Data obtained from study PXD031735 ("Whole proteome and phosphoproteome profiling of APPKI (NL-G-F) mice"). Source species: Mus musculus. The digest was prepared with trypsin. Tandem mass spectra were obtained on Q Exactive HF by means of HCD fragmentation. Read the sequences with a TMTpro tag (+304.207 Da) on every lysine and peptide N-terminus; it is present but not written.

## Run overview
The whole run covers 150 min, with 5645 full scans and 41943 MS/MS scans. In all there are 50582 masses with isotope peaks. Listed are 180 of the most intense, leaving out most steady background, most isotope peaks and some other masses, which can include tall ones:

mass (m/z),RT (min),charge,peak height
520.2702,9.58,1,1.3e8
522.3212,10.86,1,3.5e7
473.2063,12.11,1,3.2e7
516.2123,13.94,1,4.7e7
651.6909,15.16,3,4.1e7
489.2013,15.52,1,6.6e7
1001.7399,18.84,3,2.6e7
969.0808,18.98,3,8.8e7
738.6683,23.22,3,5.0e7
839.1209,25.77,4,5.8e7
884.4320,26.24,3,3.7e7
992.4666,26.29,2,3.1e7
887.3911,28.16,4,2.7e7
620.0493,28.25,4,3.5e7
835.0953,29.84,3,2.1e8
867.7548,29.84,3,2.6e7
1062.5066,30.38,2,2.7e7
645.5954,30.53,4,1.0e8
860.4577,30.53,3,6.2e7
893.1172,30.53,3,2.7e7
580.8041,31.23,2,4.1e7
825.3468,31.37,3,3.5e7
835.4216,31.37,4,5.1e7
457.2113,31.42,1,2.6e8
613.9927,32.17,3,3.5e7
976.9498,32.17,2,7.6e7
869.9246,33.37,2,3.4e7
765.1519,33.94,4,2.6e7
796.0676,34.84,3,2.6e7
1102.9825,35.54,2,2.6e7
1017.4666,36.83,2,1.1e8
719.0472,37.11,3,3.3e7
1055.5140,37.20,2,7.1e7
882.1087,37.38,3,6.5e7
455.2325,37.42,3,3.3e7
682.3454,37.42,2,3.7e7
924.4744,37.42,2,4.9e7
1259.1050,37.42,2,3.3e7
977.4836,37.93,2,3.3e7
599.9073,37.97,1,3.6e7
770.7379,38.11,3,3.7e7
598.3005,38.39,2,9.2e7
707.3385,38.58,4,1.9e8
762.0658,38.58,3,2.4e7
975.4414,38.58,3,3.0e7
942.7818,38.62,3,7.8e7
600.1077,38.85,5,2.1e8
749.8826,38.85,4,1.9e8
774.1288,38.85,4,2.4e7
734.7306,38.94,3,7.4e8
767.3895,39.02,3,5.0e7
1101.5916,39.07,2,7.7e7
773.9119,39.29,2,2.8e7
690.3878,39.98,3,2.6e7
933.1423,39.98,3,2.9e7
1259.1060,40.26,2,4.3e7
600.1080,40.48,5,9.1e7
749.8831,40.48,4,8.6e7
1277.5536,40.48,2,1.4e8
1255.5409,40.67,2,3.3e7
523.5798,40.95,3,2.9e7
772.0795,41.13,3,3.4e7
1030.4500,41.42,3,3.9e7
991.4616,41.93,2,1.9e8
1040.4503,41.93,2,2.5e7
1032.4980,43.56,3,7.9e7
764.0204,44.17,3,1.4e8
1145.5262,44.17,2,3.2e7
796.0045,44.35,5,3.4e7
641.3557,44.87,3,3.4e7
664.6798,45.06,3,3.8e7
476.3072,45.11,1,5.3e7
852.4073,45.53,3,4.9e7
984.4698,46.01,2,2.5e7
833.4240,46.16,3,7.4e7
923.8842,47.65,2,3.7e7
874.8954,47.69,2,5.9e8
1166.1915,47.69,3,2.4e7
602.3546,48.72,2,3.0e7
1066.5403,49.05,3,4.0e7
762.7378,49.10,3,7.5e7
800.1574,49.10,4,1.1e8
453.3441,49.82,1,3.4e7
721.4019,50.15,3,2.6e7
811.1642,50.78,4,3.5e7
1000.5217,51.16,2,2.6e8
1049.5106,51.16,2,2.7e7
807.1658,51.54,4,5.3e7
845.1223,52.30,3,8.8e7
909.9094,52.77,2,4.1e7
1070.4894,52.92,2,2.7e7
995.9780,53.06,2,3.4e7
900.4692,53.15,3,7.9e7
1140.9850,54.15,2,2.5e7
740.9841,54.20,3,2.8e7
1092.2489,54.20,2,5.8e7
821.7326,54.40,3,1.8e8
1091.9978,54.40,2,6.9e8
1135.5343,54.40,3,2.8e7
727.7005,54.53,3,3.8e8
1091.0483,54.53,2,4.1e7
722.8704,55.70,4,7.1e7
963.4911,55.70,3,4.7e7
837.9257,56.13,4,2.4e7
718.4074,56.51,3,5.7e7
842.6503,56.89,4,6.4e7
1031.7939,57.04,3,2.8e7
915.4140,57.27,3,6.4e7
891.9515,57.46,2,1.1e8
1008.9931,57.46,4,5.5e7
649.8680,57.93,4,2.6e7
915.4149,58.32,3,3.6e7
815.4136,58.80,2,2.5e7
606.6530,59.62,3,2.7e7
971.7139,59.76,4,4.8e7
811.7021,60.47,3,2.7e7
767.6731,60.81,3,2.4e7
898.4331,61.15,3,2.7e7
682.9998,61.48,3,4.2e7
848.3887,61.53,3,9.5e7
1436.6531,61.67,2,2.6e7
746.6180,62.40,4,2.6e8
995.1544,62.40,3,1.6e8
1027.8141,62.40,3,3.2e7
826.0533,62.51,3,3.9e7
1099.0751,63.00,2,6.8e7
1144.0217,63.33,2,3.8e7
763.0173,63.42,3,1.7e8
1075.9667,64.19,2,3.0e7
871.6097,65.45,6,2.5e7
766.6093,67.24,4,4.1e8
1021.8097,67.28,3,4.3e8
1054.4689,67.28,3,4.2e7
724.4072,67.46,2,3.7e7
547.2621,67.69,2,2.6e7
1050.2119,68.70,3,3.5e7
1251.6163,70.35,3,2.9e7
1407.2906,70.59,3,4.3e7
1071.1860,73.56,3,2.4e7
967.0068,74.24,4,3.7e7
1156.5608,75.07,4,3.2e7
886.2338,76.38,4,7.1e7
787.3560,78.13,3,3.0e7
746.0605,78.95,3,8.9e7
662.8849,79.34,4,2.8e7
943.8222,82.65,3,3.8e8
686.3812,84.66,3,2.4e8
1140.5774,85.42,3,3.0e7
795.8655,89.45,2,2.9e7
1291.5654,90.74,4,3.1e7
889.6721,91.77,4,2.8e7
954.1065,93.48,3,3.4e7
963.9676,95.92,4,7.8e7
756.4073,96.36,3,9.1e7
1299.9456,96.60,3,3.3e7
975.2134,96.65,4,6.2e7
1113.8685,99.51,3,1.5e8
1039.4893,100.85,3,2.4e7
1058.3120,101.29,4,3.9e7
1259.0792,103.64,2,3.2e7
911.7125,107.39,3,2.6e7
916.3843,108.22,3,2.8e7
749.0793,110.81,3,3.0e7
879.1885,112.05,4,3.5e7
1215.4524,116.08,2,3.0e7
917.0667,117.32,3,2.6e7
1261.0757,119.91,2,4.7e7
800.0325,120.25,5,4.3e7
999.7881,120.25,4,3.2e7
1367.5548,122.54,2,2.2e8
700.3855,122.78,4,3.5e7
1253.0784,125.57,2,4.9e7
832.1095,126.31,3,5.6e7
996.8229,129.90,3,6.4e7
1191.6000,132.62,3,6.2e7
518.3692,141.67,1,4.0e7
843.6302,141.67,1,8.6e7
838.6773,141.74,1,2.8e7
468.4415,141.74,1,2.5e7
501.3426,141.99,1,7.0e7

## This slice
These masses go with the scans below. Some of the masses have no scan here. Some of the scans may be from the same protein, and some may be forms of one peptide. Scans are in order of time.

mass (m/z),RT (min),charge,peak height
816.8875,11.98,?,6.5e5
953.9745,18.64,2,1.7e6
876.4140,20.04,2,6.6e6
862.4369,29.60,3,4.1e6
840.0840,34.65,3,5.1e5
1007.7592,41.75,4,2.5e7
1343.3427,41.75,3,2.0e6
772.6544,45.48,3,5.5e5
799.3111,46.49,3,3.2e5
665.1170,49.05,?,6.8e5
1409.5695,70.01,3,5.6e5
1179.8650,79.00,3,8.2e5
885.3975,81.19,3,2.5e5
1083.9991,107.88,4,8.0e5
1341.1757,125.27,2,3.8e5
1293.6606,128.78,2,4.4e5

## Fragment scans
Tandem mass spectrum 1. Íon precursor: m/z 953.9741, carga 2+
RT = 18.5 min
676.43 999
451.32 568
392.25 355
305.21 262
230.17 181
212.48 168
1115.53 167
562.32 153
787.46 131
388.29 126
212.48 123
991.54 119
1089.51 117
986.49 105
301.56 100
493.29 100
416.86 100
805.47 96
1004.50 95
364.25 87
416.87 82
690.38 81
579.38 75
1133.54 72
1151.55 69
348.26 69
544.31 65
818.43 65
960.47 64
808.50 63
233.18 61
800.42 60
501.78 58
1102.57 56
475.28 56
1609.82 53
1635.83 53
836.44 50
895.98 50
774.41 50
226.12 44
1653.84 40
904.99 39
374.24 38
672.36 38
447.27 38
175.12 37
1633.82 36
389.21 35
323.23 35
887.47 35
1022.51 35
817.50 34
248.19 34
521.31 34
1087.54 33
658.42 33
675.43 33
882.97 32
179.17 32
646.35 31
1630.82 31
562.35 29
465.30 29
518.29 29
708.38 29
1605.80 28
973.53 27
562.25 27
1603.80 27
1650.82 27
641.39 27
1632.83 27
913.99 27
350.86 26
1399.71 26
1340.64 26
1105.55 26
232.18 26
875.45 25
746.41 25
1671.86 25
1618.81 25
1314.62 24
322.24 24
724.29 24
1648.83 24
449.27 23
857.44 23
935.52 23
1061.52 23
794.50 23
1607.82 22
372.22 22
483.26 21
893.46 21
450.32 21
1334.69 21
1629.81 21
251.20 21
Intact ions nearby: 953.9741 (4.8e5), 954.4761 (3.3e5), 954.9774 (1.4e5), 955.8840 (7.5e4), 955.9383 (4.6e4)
Likeliest peptide: STS[Phospho]QQGEEPQK
Match confidence: probable
Close rivals: ST[Phospho]SQQGEEPQK (outside chance)
Localization is not certain.
From: Synapsin-3 (Syn3, Q8JZP2)
Peak identities (best match): 226.12 (internal PQ), 305.21 (cleaved tag), 364.25 (a1), 392.25 (b1), 451.32 (y1), 465.30 (a2), 475.28 (b2-H2O), 493.29 (b2), 562.32 (b3-H3PO4), 562.35 (y2-NH3), 579.38 (y2), 658.42 (y3-H2O), 676.43 (y3), 690.38 (b4-H3PO4), 787.46 (y4-H2O), 805.47 (y4), 818.43 (b5-H3PO4), 875.45 (b6-H3PO4), 904.99 (precursor-H3PO4(2+)), 973.53 (y6-H2O), 991.54 (y6), 1004.50 (b7-H3PO4), 1102.57 (y7-NH3), 1133.54 (b8-H3PO4)

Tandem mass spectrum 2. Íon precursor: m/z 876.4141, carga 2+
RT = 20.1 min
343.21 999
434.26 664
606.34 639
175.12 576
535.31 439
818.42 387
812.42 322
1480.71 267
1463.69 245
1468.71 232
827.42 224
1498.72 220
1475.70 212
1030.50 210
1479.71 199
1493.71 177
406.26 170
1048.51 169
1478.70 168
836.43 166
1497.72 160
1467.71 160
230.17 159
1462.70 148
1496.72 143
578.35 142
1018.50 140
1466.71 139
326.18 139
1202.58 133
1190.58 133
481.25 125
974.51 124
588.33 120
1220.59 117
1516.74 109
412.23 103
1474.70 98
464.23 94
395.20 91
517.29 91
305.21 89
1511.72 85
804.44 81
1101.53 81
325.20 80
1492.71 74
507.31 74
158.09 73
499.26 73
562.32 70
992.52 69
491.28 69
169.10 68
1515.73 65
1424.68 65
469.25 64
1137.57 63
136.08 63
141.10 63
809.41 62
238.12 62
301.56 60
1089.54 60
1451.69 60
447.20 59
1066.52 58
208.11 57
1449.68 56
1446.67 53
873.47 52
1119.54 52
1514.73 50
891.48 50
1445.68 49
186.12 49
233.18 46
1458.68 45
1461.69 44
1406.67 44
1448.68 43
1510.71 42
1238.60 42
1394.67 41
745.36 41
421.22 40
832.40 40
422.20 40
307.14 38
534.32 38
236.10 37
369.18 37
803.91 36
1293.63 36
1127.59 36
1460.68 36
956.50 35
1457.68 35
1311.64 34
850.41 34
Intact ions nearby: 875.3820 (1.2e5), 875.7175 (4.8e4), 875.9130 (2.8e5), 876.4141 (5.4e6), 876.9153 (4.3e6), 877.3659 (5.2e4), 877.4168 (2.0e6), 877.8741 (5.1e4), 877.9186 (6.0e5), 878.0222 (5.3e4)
Likeliest peptide: ETAPTSTYSS[Phospho]PAR
Match confidence: probable
From: Heat shock 70 kDa protein 12A (Hspa12a, Q8K0U4)
Peak identities: 136.08 (immonium Y), 141.10 (internal AP-CO), 158.09 (y1-NH3), 169.10 (internal AP), 175.12 (y1), 305.21 (cleaved tag), 325.20 (y3-H2O), 326.18 (y3-NH3), 343.21 (y3), 406.26 (a1), 412.23 (y4-H3PO4), 434.26 (b1), 499.26 (y5-H3PO4), 507.31 (a2), 517.29 (b2-H2O), 535.31 (b2), 578.35 (a3), 588.33 (b3-H2O), 606.34 (b3), 804.44 (b5), 827.42 (precursor-H3PO4(2+)), 850.41 (y8-H3PO4), 873.47 (b6-H2O), 891.48 (b6), 974.51 (b7-H2O), 992.52 (b7), 1048.51 (y10-H3PO4), 1119.54 (y11-H3PO4), 1137.57 (b8-H2O), 1220.59 (y12-H3PO4), 1311.64 (b10-H3PO4)

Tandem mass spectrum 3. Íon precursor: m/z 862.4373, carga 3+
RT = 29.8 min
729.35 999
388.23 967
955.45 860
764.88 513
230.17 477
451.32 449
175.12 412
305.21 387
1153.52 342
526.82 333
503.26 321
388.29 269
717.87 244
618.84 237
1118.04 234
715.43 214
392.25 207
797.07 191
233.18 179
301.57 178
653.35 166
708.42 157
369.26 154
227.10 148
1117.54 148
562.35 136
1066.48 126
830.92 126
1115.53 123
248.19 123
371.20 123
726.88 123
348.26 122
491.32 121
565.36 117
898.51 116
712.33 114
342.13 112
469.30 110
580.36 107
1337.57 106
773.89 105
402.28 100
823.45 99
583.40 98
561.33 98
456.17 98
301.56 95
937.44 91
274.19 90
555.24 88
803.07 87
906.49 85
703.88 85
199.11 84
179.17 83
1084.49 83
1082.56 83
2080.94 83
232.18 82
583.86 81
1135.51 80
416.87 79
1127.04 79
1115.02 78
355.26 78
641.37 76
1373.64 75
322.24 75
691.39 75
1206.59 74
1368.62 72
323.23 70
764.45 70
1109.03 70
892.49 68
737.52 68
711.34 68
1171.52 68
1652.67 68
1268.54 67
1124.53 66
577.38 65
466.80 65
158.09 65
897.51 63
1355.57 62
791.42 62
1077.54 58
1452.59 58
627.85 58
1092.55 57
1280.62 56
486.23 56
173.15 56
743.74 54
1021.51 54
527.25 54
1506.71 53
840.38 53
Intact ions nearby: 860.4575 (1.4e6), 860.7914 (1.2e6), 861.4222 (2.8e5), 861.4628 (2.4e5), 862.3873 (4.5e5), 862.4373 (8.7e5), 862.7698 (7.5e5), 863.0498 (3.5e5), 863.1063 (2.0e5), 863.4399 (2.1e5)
Likeliest peptide: SVAGKDDNADT[Phospho]DQEK
Match confidence: probable
From: Kinesin-like protein KIF21A (Kif21a, Q9QXL2)
Peak identities: 305.21 (cleaved tag), 392.25 (b1), 451.32 (y1), 491.32 (b2), 562.35 (b3), 580.36 (y2), 583.86 (b6(2+)), 641.37 (b7(2+)), 691.39 (y3-NH3), 708.42 (y3), 791.42 (b10(2+)), 823.45 (y4), 906.49 (y5-H3PO4), 1021.51 (y6-H3PO4), 1092.55 (y7-H3PO4), 1206.59 (y8-H3PO4)

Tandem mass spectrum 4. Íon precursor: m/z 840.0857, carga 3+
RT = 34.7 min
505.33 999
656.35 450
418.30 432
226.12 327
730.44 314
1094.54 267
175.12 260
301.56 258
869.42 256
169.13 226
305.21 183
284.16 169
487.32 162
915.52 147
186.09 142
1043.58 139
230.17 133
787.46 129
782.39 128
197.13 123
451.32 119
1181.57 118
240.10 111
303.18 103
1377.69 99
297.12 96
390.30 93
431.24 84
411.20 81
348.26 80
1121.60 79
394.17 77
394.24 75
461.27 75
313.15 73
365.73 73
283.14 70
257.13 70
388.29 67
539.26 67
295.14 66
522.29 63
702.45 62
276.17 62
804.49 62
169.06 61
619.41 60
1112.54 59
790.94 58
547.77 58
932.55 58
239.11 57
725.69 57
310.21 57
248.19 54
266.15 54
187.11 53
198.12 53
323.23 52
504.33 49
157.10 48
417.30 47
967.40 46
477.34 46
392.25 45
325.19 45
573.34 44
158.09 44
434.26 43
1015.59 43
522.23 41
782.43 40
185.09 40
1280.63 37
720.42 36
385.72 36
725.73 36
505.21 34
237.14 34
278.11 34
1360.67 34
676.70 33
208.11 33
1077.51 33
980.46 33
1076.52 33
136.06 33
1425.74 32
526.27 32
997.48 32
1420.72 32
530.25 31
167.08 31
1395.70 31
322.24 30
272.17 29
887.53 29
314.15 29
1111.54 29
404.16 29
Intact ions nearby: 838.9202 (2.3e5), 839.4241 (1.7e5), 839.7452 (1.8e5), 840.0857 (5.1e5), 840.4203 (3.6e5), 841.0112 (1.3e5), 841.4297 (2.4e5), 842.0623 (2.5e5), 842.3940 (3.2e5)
Likeliest peptide: LSPQGQQPVSPQSGS[Phospho]PQQQR
Match confidence: secure
From: Synapsin-3 (Syn3, Q8JZP2)
Peak identities: 157.10 (internal SP-CO), 158.09 (y1-NH3), 167.08 (internal SP-H2O), 169.13 (internal PV-CO), 175.12 (y1), 185.09 (internal SP), 186.09 (internal QG), 187.11 (internal VS), 197.13 (internal PV), 198.12 (internal PQ-CO), 226.12 (internal PQ), 257.13 (internal QQ), 266.15 (internal PVS-H2O), 283.14 (internal PQG), 284.16 (internal PVS), 295.14 (internal SPQ-H2O), 303.18 (y2), 305.21 (cleaved tag), 313.15 (internal SPQ), 314.15 (internal QGQ), 325.19 (internal QPV), 390.30 (a1), 411.20 (internal PQGQ), 418.30 (b1), 431.24 (y3), 477.34 (a2), 487.32 (b2-H2O), 505.33 (b2), 539.26 (internal PQGQQ), 547.77 (y10-H3PO4(2+)), 656.35 (y5), 702.45 (a4), 730.44 (b4), 782.39 (y7-H3PO4), 787.46 (b5), 869.42 (y8-H3PO4), 887.53 (a6), 915.52 (b6), 967.40 (y8), 997.48 (y9-H3PO4), 1015.59 (a7), 1043.58 (b7), 1094.54 (y10-H3PO4), 1181.57 (y11-H3PO4), 1280.63 (y12-H3PO4), 1377.69 (y13-H3PO4)

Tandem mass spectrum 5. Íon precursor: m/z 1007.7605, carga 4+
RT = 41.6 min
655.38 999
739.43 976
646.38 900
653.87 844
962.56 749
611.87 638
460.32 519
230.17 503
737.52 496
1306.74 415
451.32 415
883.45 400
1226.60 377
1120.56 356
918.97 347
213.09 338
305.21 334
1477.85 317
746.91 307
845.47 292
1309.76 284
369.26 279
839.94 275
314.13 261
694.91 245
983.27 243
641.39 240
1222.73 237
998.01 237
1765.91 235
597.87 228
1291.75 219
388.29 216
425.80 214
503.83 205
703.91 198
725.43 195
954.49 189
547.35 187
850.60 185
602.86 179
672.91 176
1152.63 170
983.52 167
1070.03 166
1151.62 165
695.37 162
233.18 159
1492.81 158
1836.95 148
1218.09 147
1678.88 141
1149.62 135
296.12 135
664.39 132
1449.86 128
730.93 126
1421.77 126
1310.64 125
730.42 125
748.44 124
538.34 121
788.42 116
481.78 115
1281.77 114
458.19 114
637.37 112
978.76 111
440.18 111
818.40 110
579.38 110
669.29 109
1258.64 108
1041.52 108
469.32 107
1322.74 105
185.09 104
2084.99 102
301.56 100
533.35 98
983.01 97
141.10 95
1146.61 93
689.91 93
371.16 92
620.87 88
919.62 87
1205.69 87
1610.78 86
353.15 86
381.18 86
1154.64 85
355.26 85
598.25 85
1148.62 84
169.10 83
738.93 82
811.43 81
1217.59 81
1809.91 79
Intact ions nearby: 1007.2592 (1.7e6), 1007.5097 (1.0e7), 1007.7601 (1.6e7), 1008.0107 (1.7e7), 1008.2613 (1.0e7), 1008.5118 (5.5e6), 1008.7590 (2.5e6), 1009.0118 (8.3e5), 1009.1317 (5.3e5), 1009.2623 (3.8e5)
Likeliest peptide: KLSS[Phospho]SESPAPDTGSSAASGEADTSRPGTQQK picked at isotope +1
Match confidence: uncertain
Close rivals: KLS[Phospho]SSESPAPDTGSSAASGEADTSRPGTQQK picked at isotope +1 (uncertain); KLSSS[Phospho]ESPAPDTGSSAASGEADTSRPGTQQK picked at isotope +1 (outside chance)
Localization is not certain.
From: Kinesin-like protein KIF21A (Kif21a, Q9QXL2)
Peak identities (best match): 141.10 (internal PA-CO), 169.10 (internal PA), 185.09 (internal SP), 213.09 (internal PD), 296.12 (internal ESP-H2O), 305.21 (cleaved tag), 314.13 (internal ESP), 369.26 (b1(2+)), 371.16 (internal PDTG), 381.18 (internal PAPD), 425.80 (b2(2+)), 451.32 (y1), 458.19 (internal PDTGS), 460.32 (b3-H2O(2+)), 469.32 (b3(2+)), 481.78 (y6(2+)), 503.83 (b4-H3PO4(2+)), 547.35 (b5-H3PO4(2+)), 579.38 (y2), 611.87 (b6-H3PO4(2+)), 653.87 (y9(2+)), 655.38 (b7-H3PO4(2+)), 695.37 (b7-H2O(2+)), 703.91 (b8-H3PO4(2+)), 737.52 (b1), 739.43 (b9-H3PO4(2+)), 746.91 (y11(2+)), 788.42 (b9(2+)), 811.43 (y12(2+)), 839.94 (y13(2+)), 845.47 (b11-H3PO4(2+)), 850.60 (b2), 883.45 (y14(2+)), 918.97 (y15(2+)), 919.62 (b3-H2O), 954.49 (y16(2+)), 962.56 (y6), 983.01 (precursor-H3PO4(4+)), 983.27 (precursor-H3PO4(4+)+i), 983.52 (precursor-H3PO4(4+)+2i), 998.01 (y17(2+)), 1041.52 (y18(2+)), 1070.03 (y19(2+)), 1120.56 (y20(2+)), 1205.69 (y8), 1217.59 (y22-H2O(2+)), 1218.09 (y22-NH3(2+)), 1222.73 (b6-H3PO4), 1226.60 (y22(2+)), 1306.74 (y9), 1309.76 (b7-H3PO4), 1310.64 (y24(2+)), 1421.77 (y10), 1477.85 (b9-H3PO4), 1492.81 (y11), 1678.88 (y13), 1765.91 (y14), 1836.95 (y15)

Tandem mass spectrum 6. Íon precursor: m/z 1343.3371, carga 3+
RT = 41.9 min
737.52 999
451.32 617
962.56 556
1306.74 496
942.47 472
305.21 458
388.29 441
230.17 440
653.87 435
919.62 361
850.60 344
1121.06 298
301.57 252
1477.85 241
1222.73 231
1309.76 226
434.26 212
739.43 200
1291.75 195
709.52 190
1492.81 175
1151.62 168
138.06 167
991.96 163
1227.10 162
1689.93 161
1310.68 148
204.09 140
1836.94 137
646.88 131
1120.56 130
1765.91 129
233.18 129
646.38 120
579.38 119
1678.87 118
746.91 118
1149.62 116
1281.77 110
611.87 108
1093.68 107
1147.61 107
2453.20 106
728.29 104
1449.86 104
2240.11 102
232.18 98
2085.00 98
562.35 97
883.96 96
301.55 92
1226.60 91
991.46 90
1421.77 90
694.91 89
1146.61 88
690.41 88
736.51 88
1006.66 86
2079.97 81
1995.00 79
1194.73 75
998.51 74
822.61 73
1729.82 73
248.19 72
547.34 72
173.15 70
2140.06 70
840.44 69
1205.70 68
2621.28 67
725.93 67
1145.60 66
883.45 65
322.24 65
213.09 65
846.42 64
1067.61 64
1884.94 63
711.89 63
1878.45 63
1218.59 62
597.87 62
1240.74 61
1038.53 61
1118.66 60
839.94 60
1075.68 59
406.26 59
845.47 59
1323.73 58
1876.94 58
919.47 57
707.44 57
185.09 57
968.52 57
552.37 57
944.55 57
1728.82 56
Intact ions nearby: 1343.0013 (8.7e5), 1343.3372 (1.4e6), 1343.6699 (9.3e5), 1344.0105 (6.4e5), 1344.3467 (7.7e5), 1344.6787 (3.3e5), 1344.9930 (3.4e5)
Likeliest peptide: KLSSSES[Phospho]PAPDTGSSAASGEADTSRPGTQQK picked at isotope +1
Match confidence: outside chance
Close rivals: KLSSS[Phospho]ESPAPDTGSSAASGEADTSRPGTQQK picked at isotope +1 (outside chance); KLS[Phospho]SSESPAPDTGSSAASGEADTSRPGTQQK picked at isotope +1 (outside chance); KLSS[Phospho]SESPAPDTGSSAASGEADTSRPGTQQK picked at isotope +1 (outside chance)
Localization is not certain.
From: Kinesin-like protein KIF21A (Kif21a, Q9QXL2)
Peak identities (best match): 185.09 (internal PD-CO), 213.09 (internal PD), 305.21 (cleaved tag), 451.32 (y1), 547.34 (b5-H2O(2+)), 562.35 (y2-NH3), 579.38 (y2), 611.87 (b6-H2O(2+)), 653.87 (y9(2+)), 690.41 (y3-NH3), 707.44 (y3), 709.52 (a1), 737.52 (b1), 739.43 (b9-H3PO4(2+)), 746.91 (y11(2+)), 822.61 (a2), 839.94 (y13(2+)), 840.44 (y13(2+)+i), 845.47 (b11-H3PO4(2+)), 850.60 (b2), 883.45 (y14(2+)), 883.96 (y14(2+)+i), 919.62 (b3-H2O), 944.55 (y6-H2O), 962.56 (y6), 1006.66 (b4-H2O), 1093.68 (b5-H2O), 1118.66 (y7), 1120.56 (y20(2+)), 1121.06 (y20(2+)+i), 1205.70 (y8), 1222.73 (b6-H2O), 1226.60 (y22(2+)), 1227.10 (y22(2+)+i), 1240.74 (b6), 1306.74 (y9), 1309.76 (b7-H3PO4), 1421.77 (y10), 1477.85 (b9-H3PO4), 1492.81 (y11), 1678.87 (y13), 1689.93 (b11-H3PO4), 1765.91 (y14), 1836.94 (y15), 1995.00 (y17), 2240.11 (y20)

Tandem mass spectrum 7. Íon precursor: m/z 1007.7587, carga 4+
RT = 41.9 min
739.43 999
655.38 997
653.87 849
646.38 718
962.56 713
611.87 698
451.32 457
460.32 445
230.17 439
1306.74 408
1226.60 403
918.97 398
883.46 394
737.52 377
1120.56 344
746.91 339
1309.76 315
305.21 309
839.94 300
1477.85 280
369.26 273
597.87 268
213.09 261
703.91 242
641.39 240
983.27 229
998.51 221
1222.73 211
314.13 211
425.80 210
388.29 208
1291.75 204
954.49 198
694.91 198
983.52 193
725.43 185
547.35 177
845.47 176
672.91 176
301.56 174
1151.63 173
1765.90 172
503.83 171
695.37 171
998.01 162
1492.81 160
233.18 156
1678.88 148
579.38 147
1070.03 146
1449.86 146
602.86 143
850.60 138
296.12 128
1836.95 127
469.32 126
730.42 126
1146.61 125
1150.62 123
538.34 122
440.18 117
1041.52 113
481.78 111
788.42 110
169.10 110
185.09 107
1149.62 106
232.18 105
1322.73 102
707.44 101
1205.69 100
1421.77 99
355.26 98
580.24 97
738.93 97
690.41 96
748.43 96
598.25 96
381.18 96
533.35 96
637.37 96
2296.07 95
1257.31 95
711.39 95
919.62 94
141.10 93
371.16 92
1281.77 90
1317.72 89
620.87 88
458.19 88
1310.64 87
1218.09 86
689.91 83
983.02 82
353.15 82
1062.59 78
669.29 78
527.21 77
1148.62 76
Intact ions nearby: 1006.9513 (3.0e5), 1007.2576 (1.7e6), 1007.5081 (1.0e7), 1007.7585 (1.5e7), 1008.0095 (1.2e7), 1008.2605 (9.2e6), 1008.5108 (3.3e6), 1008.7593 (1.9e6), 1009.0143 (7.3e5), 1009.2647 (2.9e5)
Likeliest peptide: KLSS[Phospho]SESPAPDTGSSAASGEADTSRPGTQQK picked at isotope +1
Match confidence: uncertain
Close rivals: KLS[Phospho]SSESPAPDTGSSAASGEADTSRPGTQQK picked at isotope +1 (outside chance); KLSSS[Phospho]ESPAPDTGSSAASGEADTSRPGTQQK picked at isotope +1 (outside chance)
Localization is not certain.
From: Kinesin-like protein KIF21A (Kif21a, Q9QXL2)
Peak identities (best match): 141.10 (internal PA-CO), 169.10 (internal PA), 185.09 (internal SP), 213.09 (internal PD), 296.12 (internal ESP-H2O), 305.21 (cleaved tag), 314.13 (internal ESP), 369.26 (b1(2+)), 371.16 (internal PDTG), 381.18 (internal PAPD), 425.80 (b2(2+)), 451.32 (y1), 458.19 (internal PDTGS), 460.32 (b3-H2O(2+)), 469.32 (b3(2+)), 481.78 (y6(2+)), 503.83 (b4-H3PO4(2+)), 547.35 (b5-H3PO4(2+)), 579.38 (y2), 611.87 (b6-H3PO4(2+)), 653.87 (y9(2+)), 655.38 (b7-H3PO4(2+)), 690.41 (y3-NH3), 695.37 (b7-H2O(2+)), 703.91 (b8-H3PO4(2+)), 707.44 (y3), 711.39 (y10(2+)), 737.52 (b1), 739.43 (b9-H3PO4(2+)), 746.91 (y11(2+)), 788.42 (b9(2+)), 839.94 (y13(2+)), 845.47 (b11-H3PO4(2+)), 850.60 (b2), 883.46 (y14(2+)), 918.97 (y15(2+)), 919.62 (b3-H2O), 954.49 (y16(2+)), 962.56 (y6), 983.02 (precursor-H3PO4(4+)), 983.27 (precursor-H3PO4(4+)+i), 983.52 (precursor-H3PO4(4+)+2i), 998.01 (y17(2+)), 998.51 (y17(2+)+i), 1041.52 (y18(2+)), 1070.03 (y19(2+)), 1120.56 (y20(2+)), 1205.69 (y8), 1218.09 (y22-NH3(2+)), 1222.73 (b6-H3PO4), 1226.60 (y22(2+)), 1306.74 (y9), 1309.76 (b7-H3PO4), 1310.64 (y24(2+)), 1421.77 (y10), 1477.85 (b9-H3PO4), 1492.81 (y11), 1678.88 (y13), 1765.90 (y14), 1836.95 (y15)

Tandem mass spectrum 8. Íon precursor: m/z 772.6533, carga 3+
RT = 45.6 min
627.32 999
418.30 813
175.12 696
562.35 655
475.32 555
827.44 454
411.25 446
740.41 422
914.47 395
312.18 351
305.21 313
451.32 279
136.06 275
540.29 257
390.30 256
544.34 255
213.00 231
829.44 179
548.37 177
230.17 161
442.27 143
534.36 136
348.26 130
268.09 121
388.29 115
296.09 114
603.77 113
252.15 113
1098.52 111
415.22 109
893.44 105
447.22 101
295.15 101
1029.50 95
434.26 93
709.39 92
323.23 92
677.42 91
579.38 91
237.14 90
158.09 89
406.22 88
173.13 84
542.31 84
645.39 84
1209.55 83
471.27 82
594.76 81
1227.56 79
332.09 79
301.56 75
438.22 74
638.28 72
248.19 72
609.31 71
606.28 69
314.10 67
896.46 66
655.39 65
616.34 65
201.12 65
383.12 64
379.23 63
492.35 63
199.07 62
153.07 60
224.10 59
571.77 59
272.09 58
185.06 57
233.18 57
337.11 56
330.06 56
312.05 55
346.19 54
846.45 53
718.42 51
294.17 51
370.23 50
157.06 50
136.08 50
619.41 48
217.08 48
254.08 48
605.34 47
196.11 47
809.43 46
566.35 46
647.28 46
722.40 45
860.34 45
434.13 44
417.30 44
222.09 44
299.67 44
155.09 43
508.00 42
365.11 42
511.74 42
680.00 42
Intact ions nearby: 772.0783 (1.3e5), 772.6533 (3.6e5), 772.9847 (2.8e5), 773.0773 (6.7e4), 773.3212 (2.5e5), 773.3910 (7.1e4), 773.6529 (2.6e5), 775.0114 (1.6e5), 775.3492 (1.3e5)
Likeliest peptide: IGSM[Oxidation]S[Phospho]DES[Phospho]DSSLSEVHR
Match confidence: probable
From: a variant or close relative of Kinesin-like protein KIF21A (Kif21a, Q9QXL2)
Peak identities: 158.09 (y1-NH3), 173.13 (internal SL-CO), 175.12 (y1), 199.07 (internal SE-H2O), 201.12 (internal SL), 217.08 (internal SE), 237.14 (internal VH), 294.17 (y2-H2O), 295.15 (y2-NH3), 305.21 (cleaved tag), 312.18 (y2), 390.30 (a1), 411.25 (y3), 418.30 (b1), 475.32 (b2), 534.36 (a3), 540.29 (y4), 544.34 (b3-H2O), 562.35 (b3), 609.31 (y5-H2O), 627.32 (y5), 645.39 (b4-CH4SO), 709.39 (b4), 722.40 (y6-H2O), 740.41 (y6), 809.43 (y7-H2O), 827.44 (y7), 893.44 (b6-H3PO4), 896.46 (y8-H2O), 914.47 (y8), 1029.50 (y9), 1098.52 (y10-H3PO4), 1227.56 (y11-H3PO4)

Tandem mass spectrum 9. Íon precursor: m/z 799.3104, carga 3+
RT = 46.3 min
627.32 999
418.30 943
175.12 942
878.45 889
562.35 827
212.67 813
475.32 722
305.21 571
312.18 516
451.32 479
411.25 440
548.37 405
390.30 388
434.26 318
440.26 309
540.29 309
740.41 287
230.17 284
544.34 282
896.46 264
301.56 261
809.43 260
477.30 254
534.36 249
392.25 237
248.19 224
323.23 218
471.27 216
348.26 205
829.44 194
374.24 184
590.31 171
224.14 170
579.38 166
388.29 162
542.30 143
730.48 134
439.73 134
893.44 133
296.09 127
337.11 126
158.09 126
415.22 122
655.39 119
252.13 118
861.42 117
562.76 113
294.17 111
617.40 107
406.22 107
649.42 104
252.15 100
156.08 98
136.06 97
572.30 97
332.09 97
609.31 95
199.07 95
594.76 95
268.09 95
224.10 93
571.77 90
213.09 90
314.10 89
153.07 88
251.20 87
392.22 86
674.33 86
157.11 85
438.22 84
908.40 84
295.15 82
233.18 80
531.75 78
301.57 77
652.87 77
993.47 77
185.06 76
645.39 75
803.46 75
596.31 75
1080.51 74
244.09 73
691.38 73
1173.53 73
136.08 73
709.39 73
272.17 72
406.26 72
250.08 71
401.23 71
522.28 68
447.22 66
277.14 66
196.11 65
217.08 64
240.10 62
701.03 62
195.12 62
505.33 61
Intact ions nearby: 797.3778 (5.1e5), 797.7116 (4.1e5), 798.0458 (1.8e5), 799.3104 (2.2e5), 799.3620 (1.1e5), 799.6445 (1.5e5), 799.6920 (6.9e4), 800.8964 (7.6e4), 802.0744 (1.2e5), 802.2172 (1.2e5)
Against scan 8, the neutral mass is about 79.97 Da heavier. The peaks in common include that scan's b3, b4, y1, y2, y3, y4, y5 and y6.
Likeliest peptide: IGSM[Oxidation]S[Phospho]DES[Phospho]DSS[Phospho]LSEVHR
Match confidence: probable
Close rivals: IGSM[Oxidation]S[Phospho]DES[Phospho]DS[Phospho]SLSEVHR (outside chance)
Localization is not certain.
From: a variant or close relative of Kinesin-like protein KIF21A (Kif21a, Q9QXL2)
Peak identities (best match): 157.11 (y1-H2O), 158.09 (y1-NH3), 175.12 (y1), 199.07 (internal SE-H2O), 217.08 (internal SE), 294.17 (y2-H2O), 295.15 (y2-NH3), 305.21 (cleaved tag), 312.18 (y2), 390.30 (a1), 411.25 (y3), 418.30 (b1), 475.32 (b2), 522.28 (y4-H2O), 534.36 (a3), 540.29 (y4), 544.34 (b3-H2O), 562.35 (b3), 609.31 (y5-H2O), 627.32 (y5), 645.39 (b4-CH4SO), 691.38 (b4-H2O), 709.39 (b4), 740.41 (y6), 809.43 (y7-H3PO4), 893.44 (b6-H3PO4), 896.46 (y8-H3PO4)

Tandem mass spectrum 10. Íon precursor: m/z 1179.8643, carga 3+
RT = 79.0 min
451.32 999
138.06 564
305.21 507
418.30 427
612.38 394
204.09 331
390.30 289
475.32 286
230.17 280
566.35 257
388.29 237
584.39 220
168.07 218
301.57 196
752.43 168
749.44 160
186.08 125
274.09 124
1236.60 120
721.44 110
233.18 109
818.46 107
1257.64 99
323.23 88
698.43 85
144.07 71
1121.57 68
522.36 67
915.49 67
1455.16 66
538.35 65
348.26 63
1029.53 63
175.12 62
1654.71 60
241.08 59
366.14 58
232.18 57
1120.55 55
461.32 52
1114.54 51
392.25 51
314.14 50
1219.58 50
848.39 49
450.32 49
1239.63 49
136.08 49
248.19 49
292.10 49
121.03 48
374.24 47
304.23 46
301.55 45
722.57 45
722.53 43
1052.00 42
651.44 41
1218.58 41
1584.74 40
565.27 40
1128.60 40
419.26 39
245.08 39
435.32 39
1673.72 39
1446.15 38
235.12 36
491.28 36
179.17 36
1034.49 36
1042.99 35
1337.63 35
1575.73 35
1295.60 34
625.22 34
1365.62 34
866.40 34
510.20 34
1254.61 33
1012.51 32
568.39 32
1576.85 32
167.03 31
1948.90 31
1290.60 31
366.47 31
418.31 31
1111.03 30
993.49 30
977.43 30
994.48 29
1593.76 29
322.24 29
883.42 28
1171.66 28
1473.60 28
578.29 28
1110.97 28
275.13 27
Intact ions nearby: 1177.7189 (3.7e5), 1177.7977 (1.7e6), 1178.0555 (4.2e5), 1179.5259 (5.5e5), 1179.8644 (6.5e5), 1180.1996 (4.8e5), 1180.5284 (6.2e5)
Likeliest peptide: IGHHS[Phospho]TSDDSSAYRS[Phospho]VDEVNYWDK picked at isotope +1
Match confidence: outside chance
Close rivals: IGHHS[Phospho]TSDDSSAY[Phospho]RSVDEVNYWDK picked at isotope +1 (outside chance); IGHHS[Phospho]TSDDS[Phospho]SAYRSVDEVNYWDK picked at isotope +1 (outside chance); IGHHS[Phospho]TSDDSS[Phospho]AYRSVDEVNYWDK picked at isotope +1 (outside chance)
Localization is not certain.
From: 2-oxoisovalerate dehydrogenase subunit alpha, mitochondrial (Bckdha, P50136), if the peptide is right
Peak identities (best match): 136.08 (immonium Y), 245.08 (internal DE), 275.13 (internal HH), 305.21 (cleaved tag), 390.30 (a1), 418.30 (b1), 451.32 (y1), 475.32 (b2), 566.35 (y2), 584.39 (a3), 612.38 (b3), 721.44 (a4), 749.44 (b4), 752.43 (y3), 818.46 (b5-H3PO4), 915.49 (y4), 1012.51 (y5-NH3), 1029.53 (y5), 1121.57 (b8-H3PO4), 1128.60 (y6), 1236.60 (b9-H3PO4), 1239.63 (y7-H2O), 1257.64 (y7)

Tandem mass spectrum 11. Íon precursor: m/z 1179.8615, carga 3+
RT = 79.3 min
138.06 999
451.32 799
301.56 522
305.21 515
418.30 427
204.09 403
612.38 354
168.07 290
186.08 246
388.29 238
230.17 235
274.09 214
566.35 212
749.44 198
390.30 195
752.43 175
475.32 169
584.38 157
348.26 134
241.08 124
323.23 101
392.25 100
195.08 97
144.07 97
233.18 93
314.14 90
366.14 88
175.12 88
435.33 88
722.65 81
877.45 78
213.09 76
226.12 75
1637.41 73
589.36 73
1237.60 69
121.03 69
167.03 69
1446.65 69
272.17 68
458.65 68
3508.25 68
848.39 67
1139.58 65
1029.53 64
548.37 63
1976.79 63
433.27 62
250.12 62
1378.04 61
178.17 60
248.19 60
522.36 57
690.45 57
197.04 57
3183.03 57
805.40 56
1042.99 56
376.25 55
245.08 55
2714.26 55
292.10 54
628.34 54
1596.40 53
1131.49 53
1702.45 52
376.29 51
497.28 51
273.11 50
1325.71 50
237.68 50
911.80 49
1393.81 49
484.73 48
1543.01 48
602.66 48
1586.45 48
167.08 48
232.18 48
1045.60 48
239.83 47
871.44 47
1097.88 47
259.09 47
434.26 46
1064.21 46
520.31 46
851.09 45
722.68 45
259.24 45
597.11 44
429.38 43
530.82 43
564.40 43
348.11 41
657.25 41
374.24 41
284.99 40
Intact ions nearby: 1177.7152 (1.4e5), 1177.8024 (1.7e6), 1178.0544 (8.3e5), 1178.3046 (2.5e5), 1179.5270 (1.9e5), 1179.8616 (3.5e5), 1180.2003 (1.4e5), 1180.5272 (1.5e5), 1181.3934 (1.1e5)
Likeliest peptide: IGHHSTSDDS[Phospho]S[Phospho]AYRSVDEVNYWDK picked at isotope +1
Match confidence: outside chance
Close rivals: IGHHSTSDDS[Phospho]SAYRS[Phospho]VDEVNYWDK picked at isotope +1 (outside chance); IGHHSTSDDS[Phospho]SAY[Phospho]RSVDEVNYWDK picked at isotope +1 (outside chance); IGHHSTSDDSS[Phospho]AYRS[Phospho]VDEVNYWDK picked at isotope +1 (outside chance)
Localization is not certain.
From: 2-oxoisovalerate dehydrogenase subunit alpha, mitochondrial (Bckdha, P50136), if the peptide is right
Peak identities (best match): 305.21 (cleaved tag), 390.30 (a1), 418.30 (b1), 451.32 (y1), 475.32 (b2), 566.35 (y2), 584.38 (a3), 612.38 (b3), 749.44 (b4), 752.43 (y3), 1029.53 (y5), 1139.58 (b8)

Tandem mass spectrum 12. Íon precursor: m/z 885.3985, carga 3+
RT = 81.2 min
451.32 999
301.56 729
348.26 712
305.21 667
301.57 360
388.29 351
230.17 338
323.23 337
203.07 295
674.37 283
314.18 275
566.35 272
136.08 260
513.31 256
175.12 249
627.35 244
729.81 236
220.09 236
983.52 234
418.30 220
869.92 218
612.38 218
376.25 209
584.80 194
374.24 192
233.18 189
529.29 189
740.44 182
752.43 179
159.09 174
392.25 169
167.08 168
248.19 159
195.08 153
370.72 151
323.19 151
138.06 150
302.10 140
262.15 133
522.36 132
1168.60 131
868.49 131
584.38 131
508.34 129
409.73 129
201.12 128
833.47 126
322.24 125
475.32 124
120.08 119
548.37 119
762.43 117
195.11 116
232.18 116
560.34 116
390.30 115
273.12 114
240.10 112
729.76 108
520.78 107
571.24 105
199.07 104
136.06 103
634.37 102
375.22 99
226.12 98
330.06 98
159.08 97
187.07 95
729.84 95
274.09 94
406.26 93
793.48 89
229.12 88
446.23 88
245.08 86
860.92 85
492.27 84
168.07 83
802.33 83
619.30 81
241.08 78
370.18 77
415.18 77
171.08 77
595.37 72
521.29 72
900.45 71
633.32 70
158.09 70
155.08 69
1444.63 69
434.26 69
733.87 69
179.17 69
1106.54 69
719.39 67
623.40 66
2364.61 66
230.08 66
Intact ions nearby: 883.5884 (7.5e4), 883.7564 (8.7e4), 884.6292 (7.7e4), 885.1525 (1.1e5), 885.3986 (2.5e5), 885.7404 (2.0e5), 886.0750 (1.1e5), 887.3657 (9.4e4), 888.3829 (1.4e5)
Likeliest peptide: AHNLQDGQLSDT[Phospho]GDLGEDIASN
Match confidence: uncertain
Close rivals: AHNLQDGQLS[Phospho]DTGDLGEDIASN (uncertain)
Localization is not certain.
From: Kinesin-like protein KIF21A (Kif21a, Q9QXL2)
Peak identities (best match): 203.07 (y2-NH3), 220.09 (y2), 273.12 (y3-H2O), 302.10 (internal GED), 305.21 (cleaved tag), 314.18 (b3(2+)), 348.26 (a1), 370.72 (b4(2+)), 376.25 (b1), 415.18 (internal DLGE), 492.27 (b6(2+)), 513.31 (b2), 520.78 (b7(2+)), 584.80 (b8(2+)), 627.35 (b3), 740.44 (b4), 868.49 (b5), 869.92 (b14-H3PO4(2+)), 983.52 (b6), 1168.60 (b8)

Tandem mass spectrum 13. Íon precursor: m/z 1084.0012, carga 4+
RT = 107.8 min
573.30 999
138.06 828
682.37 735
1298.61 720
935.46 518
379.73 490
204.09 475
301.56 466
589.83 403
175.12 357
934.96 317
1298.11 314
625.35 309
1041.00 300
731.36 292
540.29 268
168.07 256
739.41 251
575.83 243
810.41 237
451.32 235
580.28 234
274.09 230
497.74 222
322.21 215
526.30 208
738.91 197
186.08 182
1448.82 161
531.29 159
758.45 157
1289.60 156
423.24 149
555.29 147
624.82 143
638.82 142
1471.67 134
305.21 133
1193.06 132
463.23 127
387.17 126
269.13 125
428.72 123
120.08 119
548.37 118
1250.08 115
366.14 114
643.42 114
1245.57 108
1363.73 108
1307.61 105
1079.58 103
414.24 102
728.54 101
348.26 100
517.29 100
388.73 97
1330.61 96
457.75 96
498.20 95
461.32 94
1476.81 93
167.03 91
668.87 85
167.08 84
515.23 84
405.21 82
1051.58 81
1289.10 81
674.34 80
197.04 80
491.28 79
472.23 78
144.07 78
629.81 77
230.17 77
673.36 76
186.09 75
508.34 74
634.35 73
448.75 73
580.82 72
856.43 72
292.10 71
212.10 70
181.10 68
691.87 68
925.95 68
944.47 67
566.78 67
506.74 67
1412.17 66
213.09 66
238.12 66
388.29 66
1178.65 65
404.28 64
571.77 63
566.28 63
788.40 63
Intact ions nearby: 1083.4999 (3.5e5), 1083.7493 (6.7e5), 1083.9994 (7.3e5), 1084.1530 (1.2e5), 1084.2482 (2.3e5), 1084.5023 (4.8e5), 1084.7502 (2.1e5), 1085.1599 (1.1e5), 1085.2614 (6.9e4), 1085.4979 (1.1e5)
Likeliest peptide: RLS[Phospho]DSSFVANLPNGYM[Oxidation]PDLQRPESSSSSPAS[Phospho]PATER picked at isotope +2
Match confidence: probable
From: Synapsin-3 (Syn3, Q8JZP2)
Peak identities: 120.08 (immonium F), 175.12 (y1), 186.09 (internal AN), 212.10 (internal PN), 213.09 (internal PD), 269.13 (internal PNG), 305.21 (cleaved tag), 322.21 (b3-H3PO4(2+)), 379.73 (b4-H3PO4(2+)), 405.21 (y3), 423.24 (b5-H3PO4(2+)), 428.72 (b4(2+)), 461.32 (b1), 463.23 (b5-H2O(2+)), 472.23 (b5(2+)), 506.74 (b6-H2O(2+)), 540.29 (b7-H3PO4(2+)), 555.29 (y5-H2O), 573.30 (y5), 580.28 (b7-H2O(2+)), 589.83 (b8-H3PO4(2+)), 625.35 (b9-H3PO4(2+)), 629.81 (b8-H2O(2+)), 638.82 (b8(2+)), 643.42 (b3-H3PO4), 674.34 (b9(2+)), 682.37 (b10-H3PO4(2+)), 731.36 (b10(2+)), 738.91 (b11-H3PO4(2+)), 739.41 (b11-H3PO4(2+)+i), 758.45 (b4-H3PO4), 810.41 (y8-H3PO4), 856.43 (b4), 934.96 (y18-H3PO4(2+)), 935.46 (y18-H3PO4(2+)+i), 1041.00 (y20-H3PO4(2+)), 1079.58 (b7-H3PO4), 1178.65 (b8-H3PO4), 1245.57 (y13-H3PO4), 1363.73 (b10-H3PO4), 1471.67 (y15-H3PO4), 1476.81 (b11-H3PO4)

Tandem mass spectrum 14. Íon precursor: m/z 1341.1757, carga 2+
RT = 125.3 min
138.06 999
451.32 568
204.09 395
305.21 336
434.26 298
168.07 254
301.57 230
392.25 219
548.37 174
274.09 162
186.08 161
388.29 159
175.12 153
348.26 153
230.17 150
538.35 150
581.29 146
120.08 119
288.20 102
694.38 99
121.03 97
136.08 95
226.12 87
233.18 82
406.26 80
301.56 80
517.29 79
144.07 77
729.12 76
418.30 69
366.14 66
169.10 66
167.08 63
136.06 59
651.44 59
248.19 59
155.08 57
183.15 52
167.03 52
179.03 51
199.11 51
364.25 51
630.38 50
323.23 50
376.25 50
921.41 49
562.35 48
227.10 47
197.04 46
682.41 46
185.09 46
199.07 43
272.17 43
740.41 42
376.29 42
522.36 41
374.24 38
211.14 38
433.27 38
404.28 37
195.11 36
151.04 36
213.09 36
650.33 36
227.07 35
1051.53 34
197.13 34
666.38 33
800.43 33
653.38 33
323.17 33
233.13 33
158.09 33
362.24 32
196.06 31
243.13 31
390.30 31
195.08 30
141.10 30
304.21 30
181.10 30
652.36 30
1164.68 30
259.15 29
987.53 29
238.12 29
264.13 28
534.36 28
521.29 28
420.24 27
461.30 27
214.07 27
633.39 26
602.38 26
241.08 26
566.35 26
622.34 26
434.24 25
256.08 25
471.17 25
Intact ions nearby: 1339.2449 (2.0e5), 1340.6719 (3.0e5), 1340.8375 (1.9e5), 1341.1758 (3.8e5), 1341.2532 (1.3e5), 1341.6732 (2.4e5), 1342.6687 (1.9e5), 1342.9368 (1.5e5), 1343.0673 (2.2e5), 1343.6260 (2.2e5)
Likeliest peptide: SPYFS[Phospho]ASSAFSPTILSSDK picked at isotope +1
Match confidence: outside chance
Close rivals: SPYFSASSAFS[Phospho]PTILSSDK picked at isotope +1 (outside chance); SPYFSAS[Phospho]SAFSPTILSSDK picked at isotope +1 (outside chance); SPYFSASS[Phospho]AFSPTILSSDK picked at isotope +1 (outside chance)
Localization is not certain.
From: Kinesin-like protein KIF21A (Kif21a, Q9QXL2), if the peptide is right
Peak identities (best match): 120.08 (immonium F), 136.08 (immonium Y), 305.21 (cleaved tag), 364.25 (a1), 392.25 (b1), 451.32 (y1), 461.30 (a2), 566.35 (y2), 652.36 (b3), 653.38 (y3), 740.41 (y4), 1164.68 (y8)

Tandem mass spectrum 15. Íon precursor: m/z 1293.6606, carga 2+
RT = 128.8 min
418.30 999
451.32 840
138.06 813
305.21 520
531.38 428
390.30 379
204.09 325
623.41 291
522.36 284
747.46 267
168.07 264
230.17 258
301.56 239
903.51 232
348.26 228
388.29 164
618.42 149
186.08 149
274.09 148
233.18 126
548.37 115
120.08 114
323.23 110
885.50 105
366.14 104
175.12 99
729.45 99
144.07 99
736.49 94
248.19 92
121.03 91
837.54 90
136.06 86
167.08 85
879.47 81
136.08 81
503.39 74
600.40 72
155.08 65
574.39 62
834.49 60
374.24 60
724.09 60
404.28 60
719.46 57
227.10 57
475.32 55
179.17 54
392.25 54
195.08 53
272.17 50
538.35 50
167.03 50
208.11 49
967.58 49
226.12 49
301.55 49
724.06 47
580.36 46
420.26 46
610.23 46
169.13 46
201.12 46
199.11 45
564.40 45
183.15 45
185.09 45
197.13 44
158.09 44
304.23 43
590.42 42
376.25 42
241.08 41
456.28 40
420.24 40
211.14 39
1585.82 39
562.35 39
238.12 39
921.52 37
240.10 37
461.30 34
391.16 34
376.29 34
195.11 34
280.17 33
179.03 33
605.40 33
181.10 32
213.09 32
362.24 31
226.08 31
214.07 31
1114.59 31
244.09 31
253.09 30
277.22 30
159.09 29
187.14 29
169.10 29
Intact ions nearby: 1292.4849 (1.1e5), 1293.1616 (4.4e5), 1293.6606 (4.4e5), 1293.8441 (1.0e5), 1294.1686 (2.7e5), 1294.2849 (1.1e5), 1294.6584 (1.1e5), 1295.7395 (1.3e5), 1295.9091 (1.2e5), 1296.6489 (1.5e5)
Likeliest peptide: LISESS[Phospho]PMNEFETLTAK picked at isotope +1
Match confidence: probable
From: Kinesin-like protein KIF21A (Kif21a, Q9QXL2)
Peak identities: 120.08 (immonium F), 201.12 (internal IS), 226.08 (internal NE-H2O), 244.09 (internal NE), 305.21 (cleaved tag), 390.30 (a1), 391.16 (internal NEF), 418.30 (b1), 451.32 (y1), 503.39 (a2), 522.36 (y2), 531.38 (b2), 590.42 (a3), 600.40 (b3-H2O), 605.40 (y3-H2O), 618.42 (b3), 623.41 (y3), 719.46 (y4-NH3), 729.45 (b4-H2O), 736.49 (y4), 747.46 (b4), 834.49 (b5), 837.54 (y5), 903.51 (b6-H3PO4)

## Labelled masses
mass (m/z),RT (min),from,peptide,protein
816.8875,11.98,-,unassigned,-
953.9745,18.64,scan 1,STS[Phospho]QQGEEPQK (site uncertain),Syn3
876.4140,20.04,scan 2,ETAPTSTYSS[Phospho]PAR,Hspa12a
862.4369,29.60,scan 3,SVAGKDDNADT[Phospho]DQEK,Kif21a
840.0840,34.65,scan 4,LSPQGQQPVSPQSGS[Phospho]PQQQR,Syn3
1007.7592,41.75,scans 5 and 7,KLSS[Phospho]SESPAPDTGSSAASGEADTSRPGTQQK picked at isotope +1 (site uncertain),Kif21a
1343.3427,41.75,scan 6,KLSSSES[Phospho]PAPDTGSSAASGEADTSRPGTQQK picked at isotope +1 (site uncertain),Kif21a
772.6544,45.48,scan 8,IGSM[Oxidation]S[Phospho]DES[Phospho]DSSLSEVHR,a variant or close relative of Kif21a
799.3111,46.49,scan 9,IGSM[Oxidation]S[Phospho]DES[Phospho]DSS[Phospho]LSEVHR (site uncertain),a variant or close relative of Kif21a
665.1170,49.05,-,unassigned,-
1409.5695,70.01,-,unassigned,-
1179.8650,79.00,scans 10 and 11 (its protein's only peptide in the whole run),IGHHS[Phospho]TSDDSSAYRS[Phospho]VDEVNYWDK picked at isotope +1 (only a guess),"Bckdha, if the peptide is right (rests on one peptide)"
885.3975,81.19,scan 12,AHNLQDGQLSDT[Phospho]GDLGEDIASN (site uncertain),Kif21a
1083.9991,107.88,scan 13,RLS[Phospho]DSSFVANLPNGYM[Oxidation]PDLQRPESSSSSPAS[Phospho]PATER picked at isotope +2,Syn3
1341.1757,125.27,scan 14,SPYFS[Phospho]ASSAFSPTILSSDK picked at isotope +1 (only a guess),"Kif21a, if the peptide is right"
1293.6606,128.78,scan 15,LISESS[Phospho]PMNEFETLTAK picked at isotope +1,Kif21a

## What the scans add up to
- Scans 1, 4 and 13: 3 peptides of Synapsin-3 (Syn3, Q8JZP2). These scans cover residues 7-42, 460-479 and 517-527 of its 579 residues.
- Scans 3, 5, 6, 7, 8, 9, 12 and 15: 5 peptides of Kinesin-like protein KIF21A (Kif21a, Q9QXL2) or of its close relatives. Scan 14 may belong here too.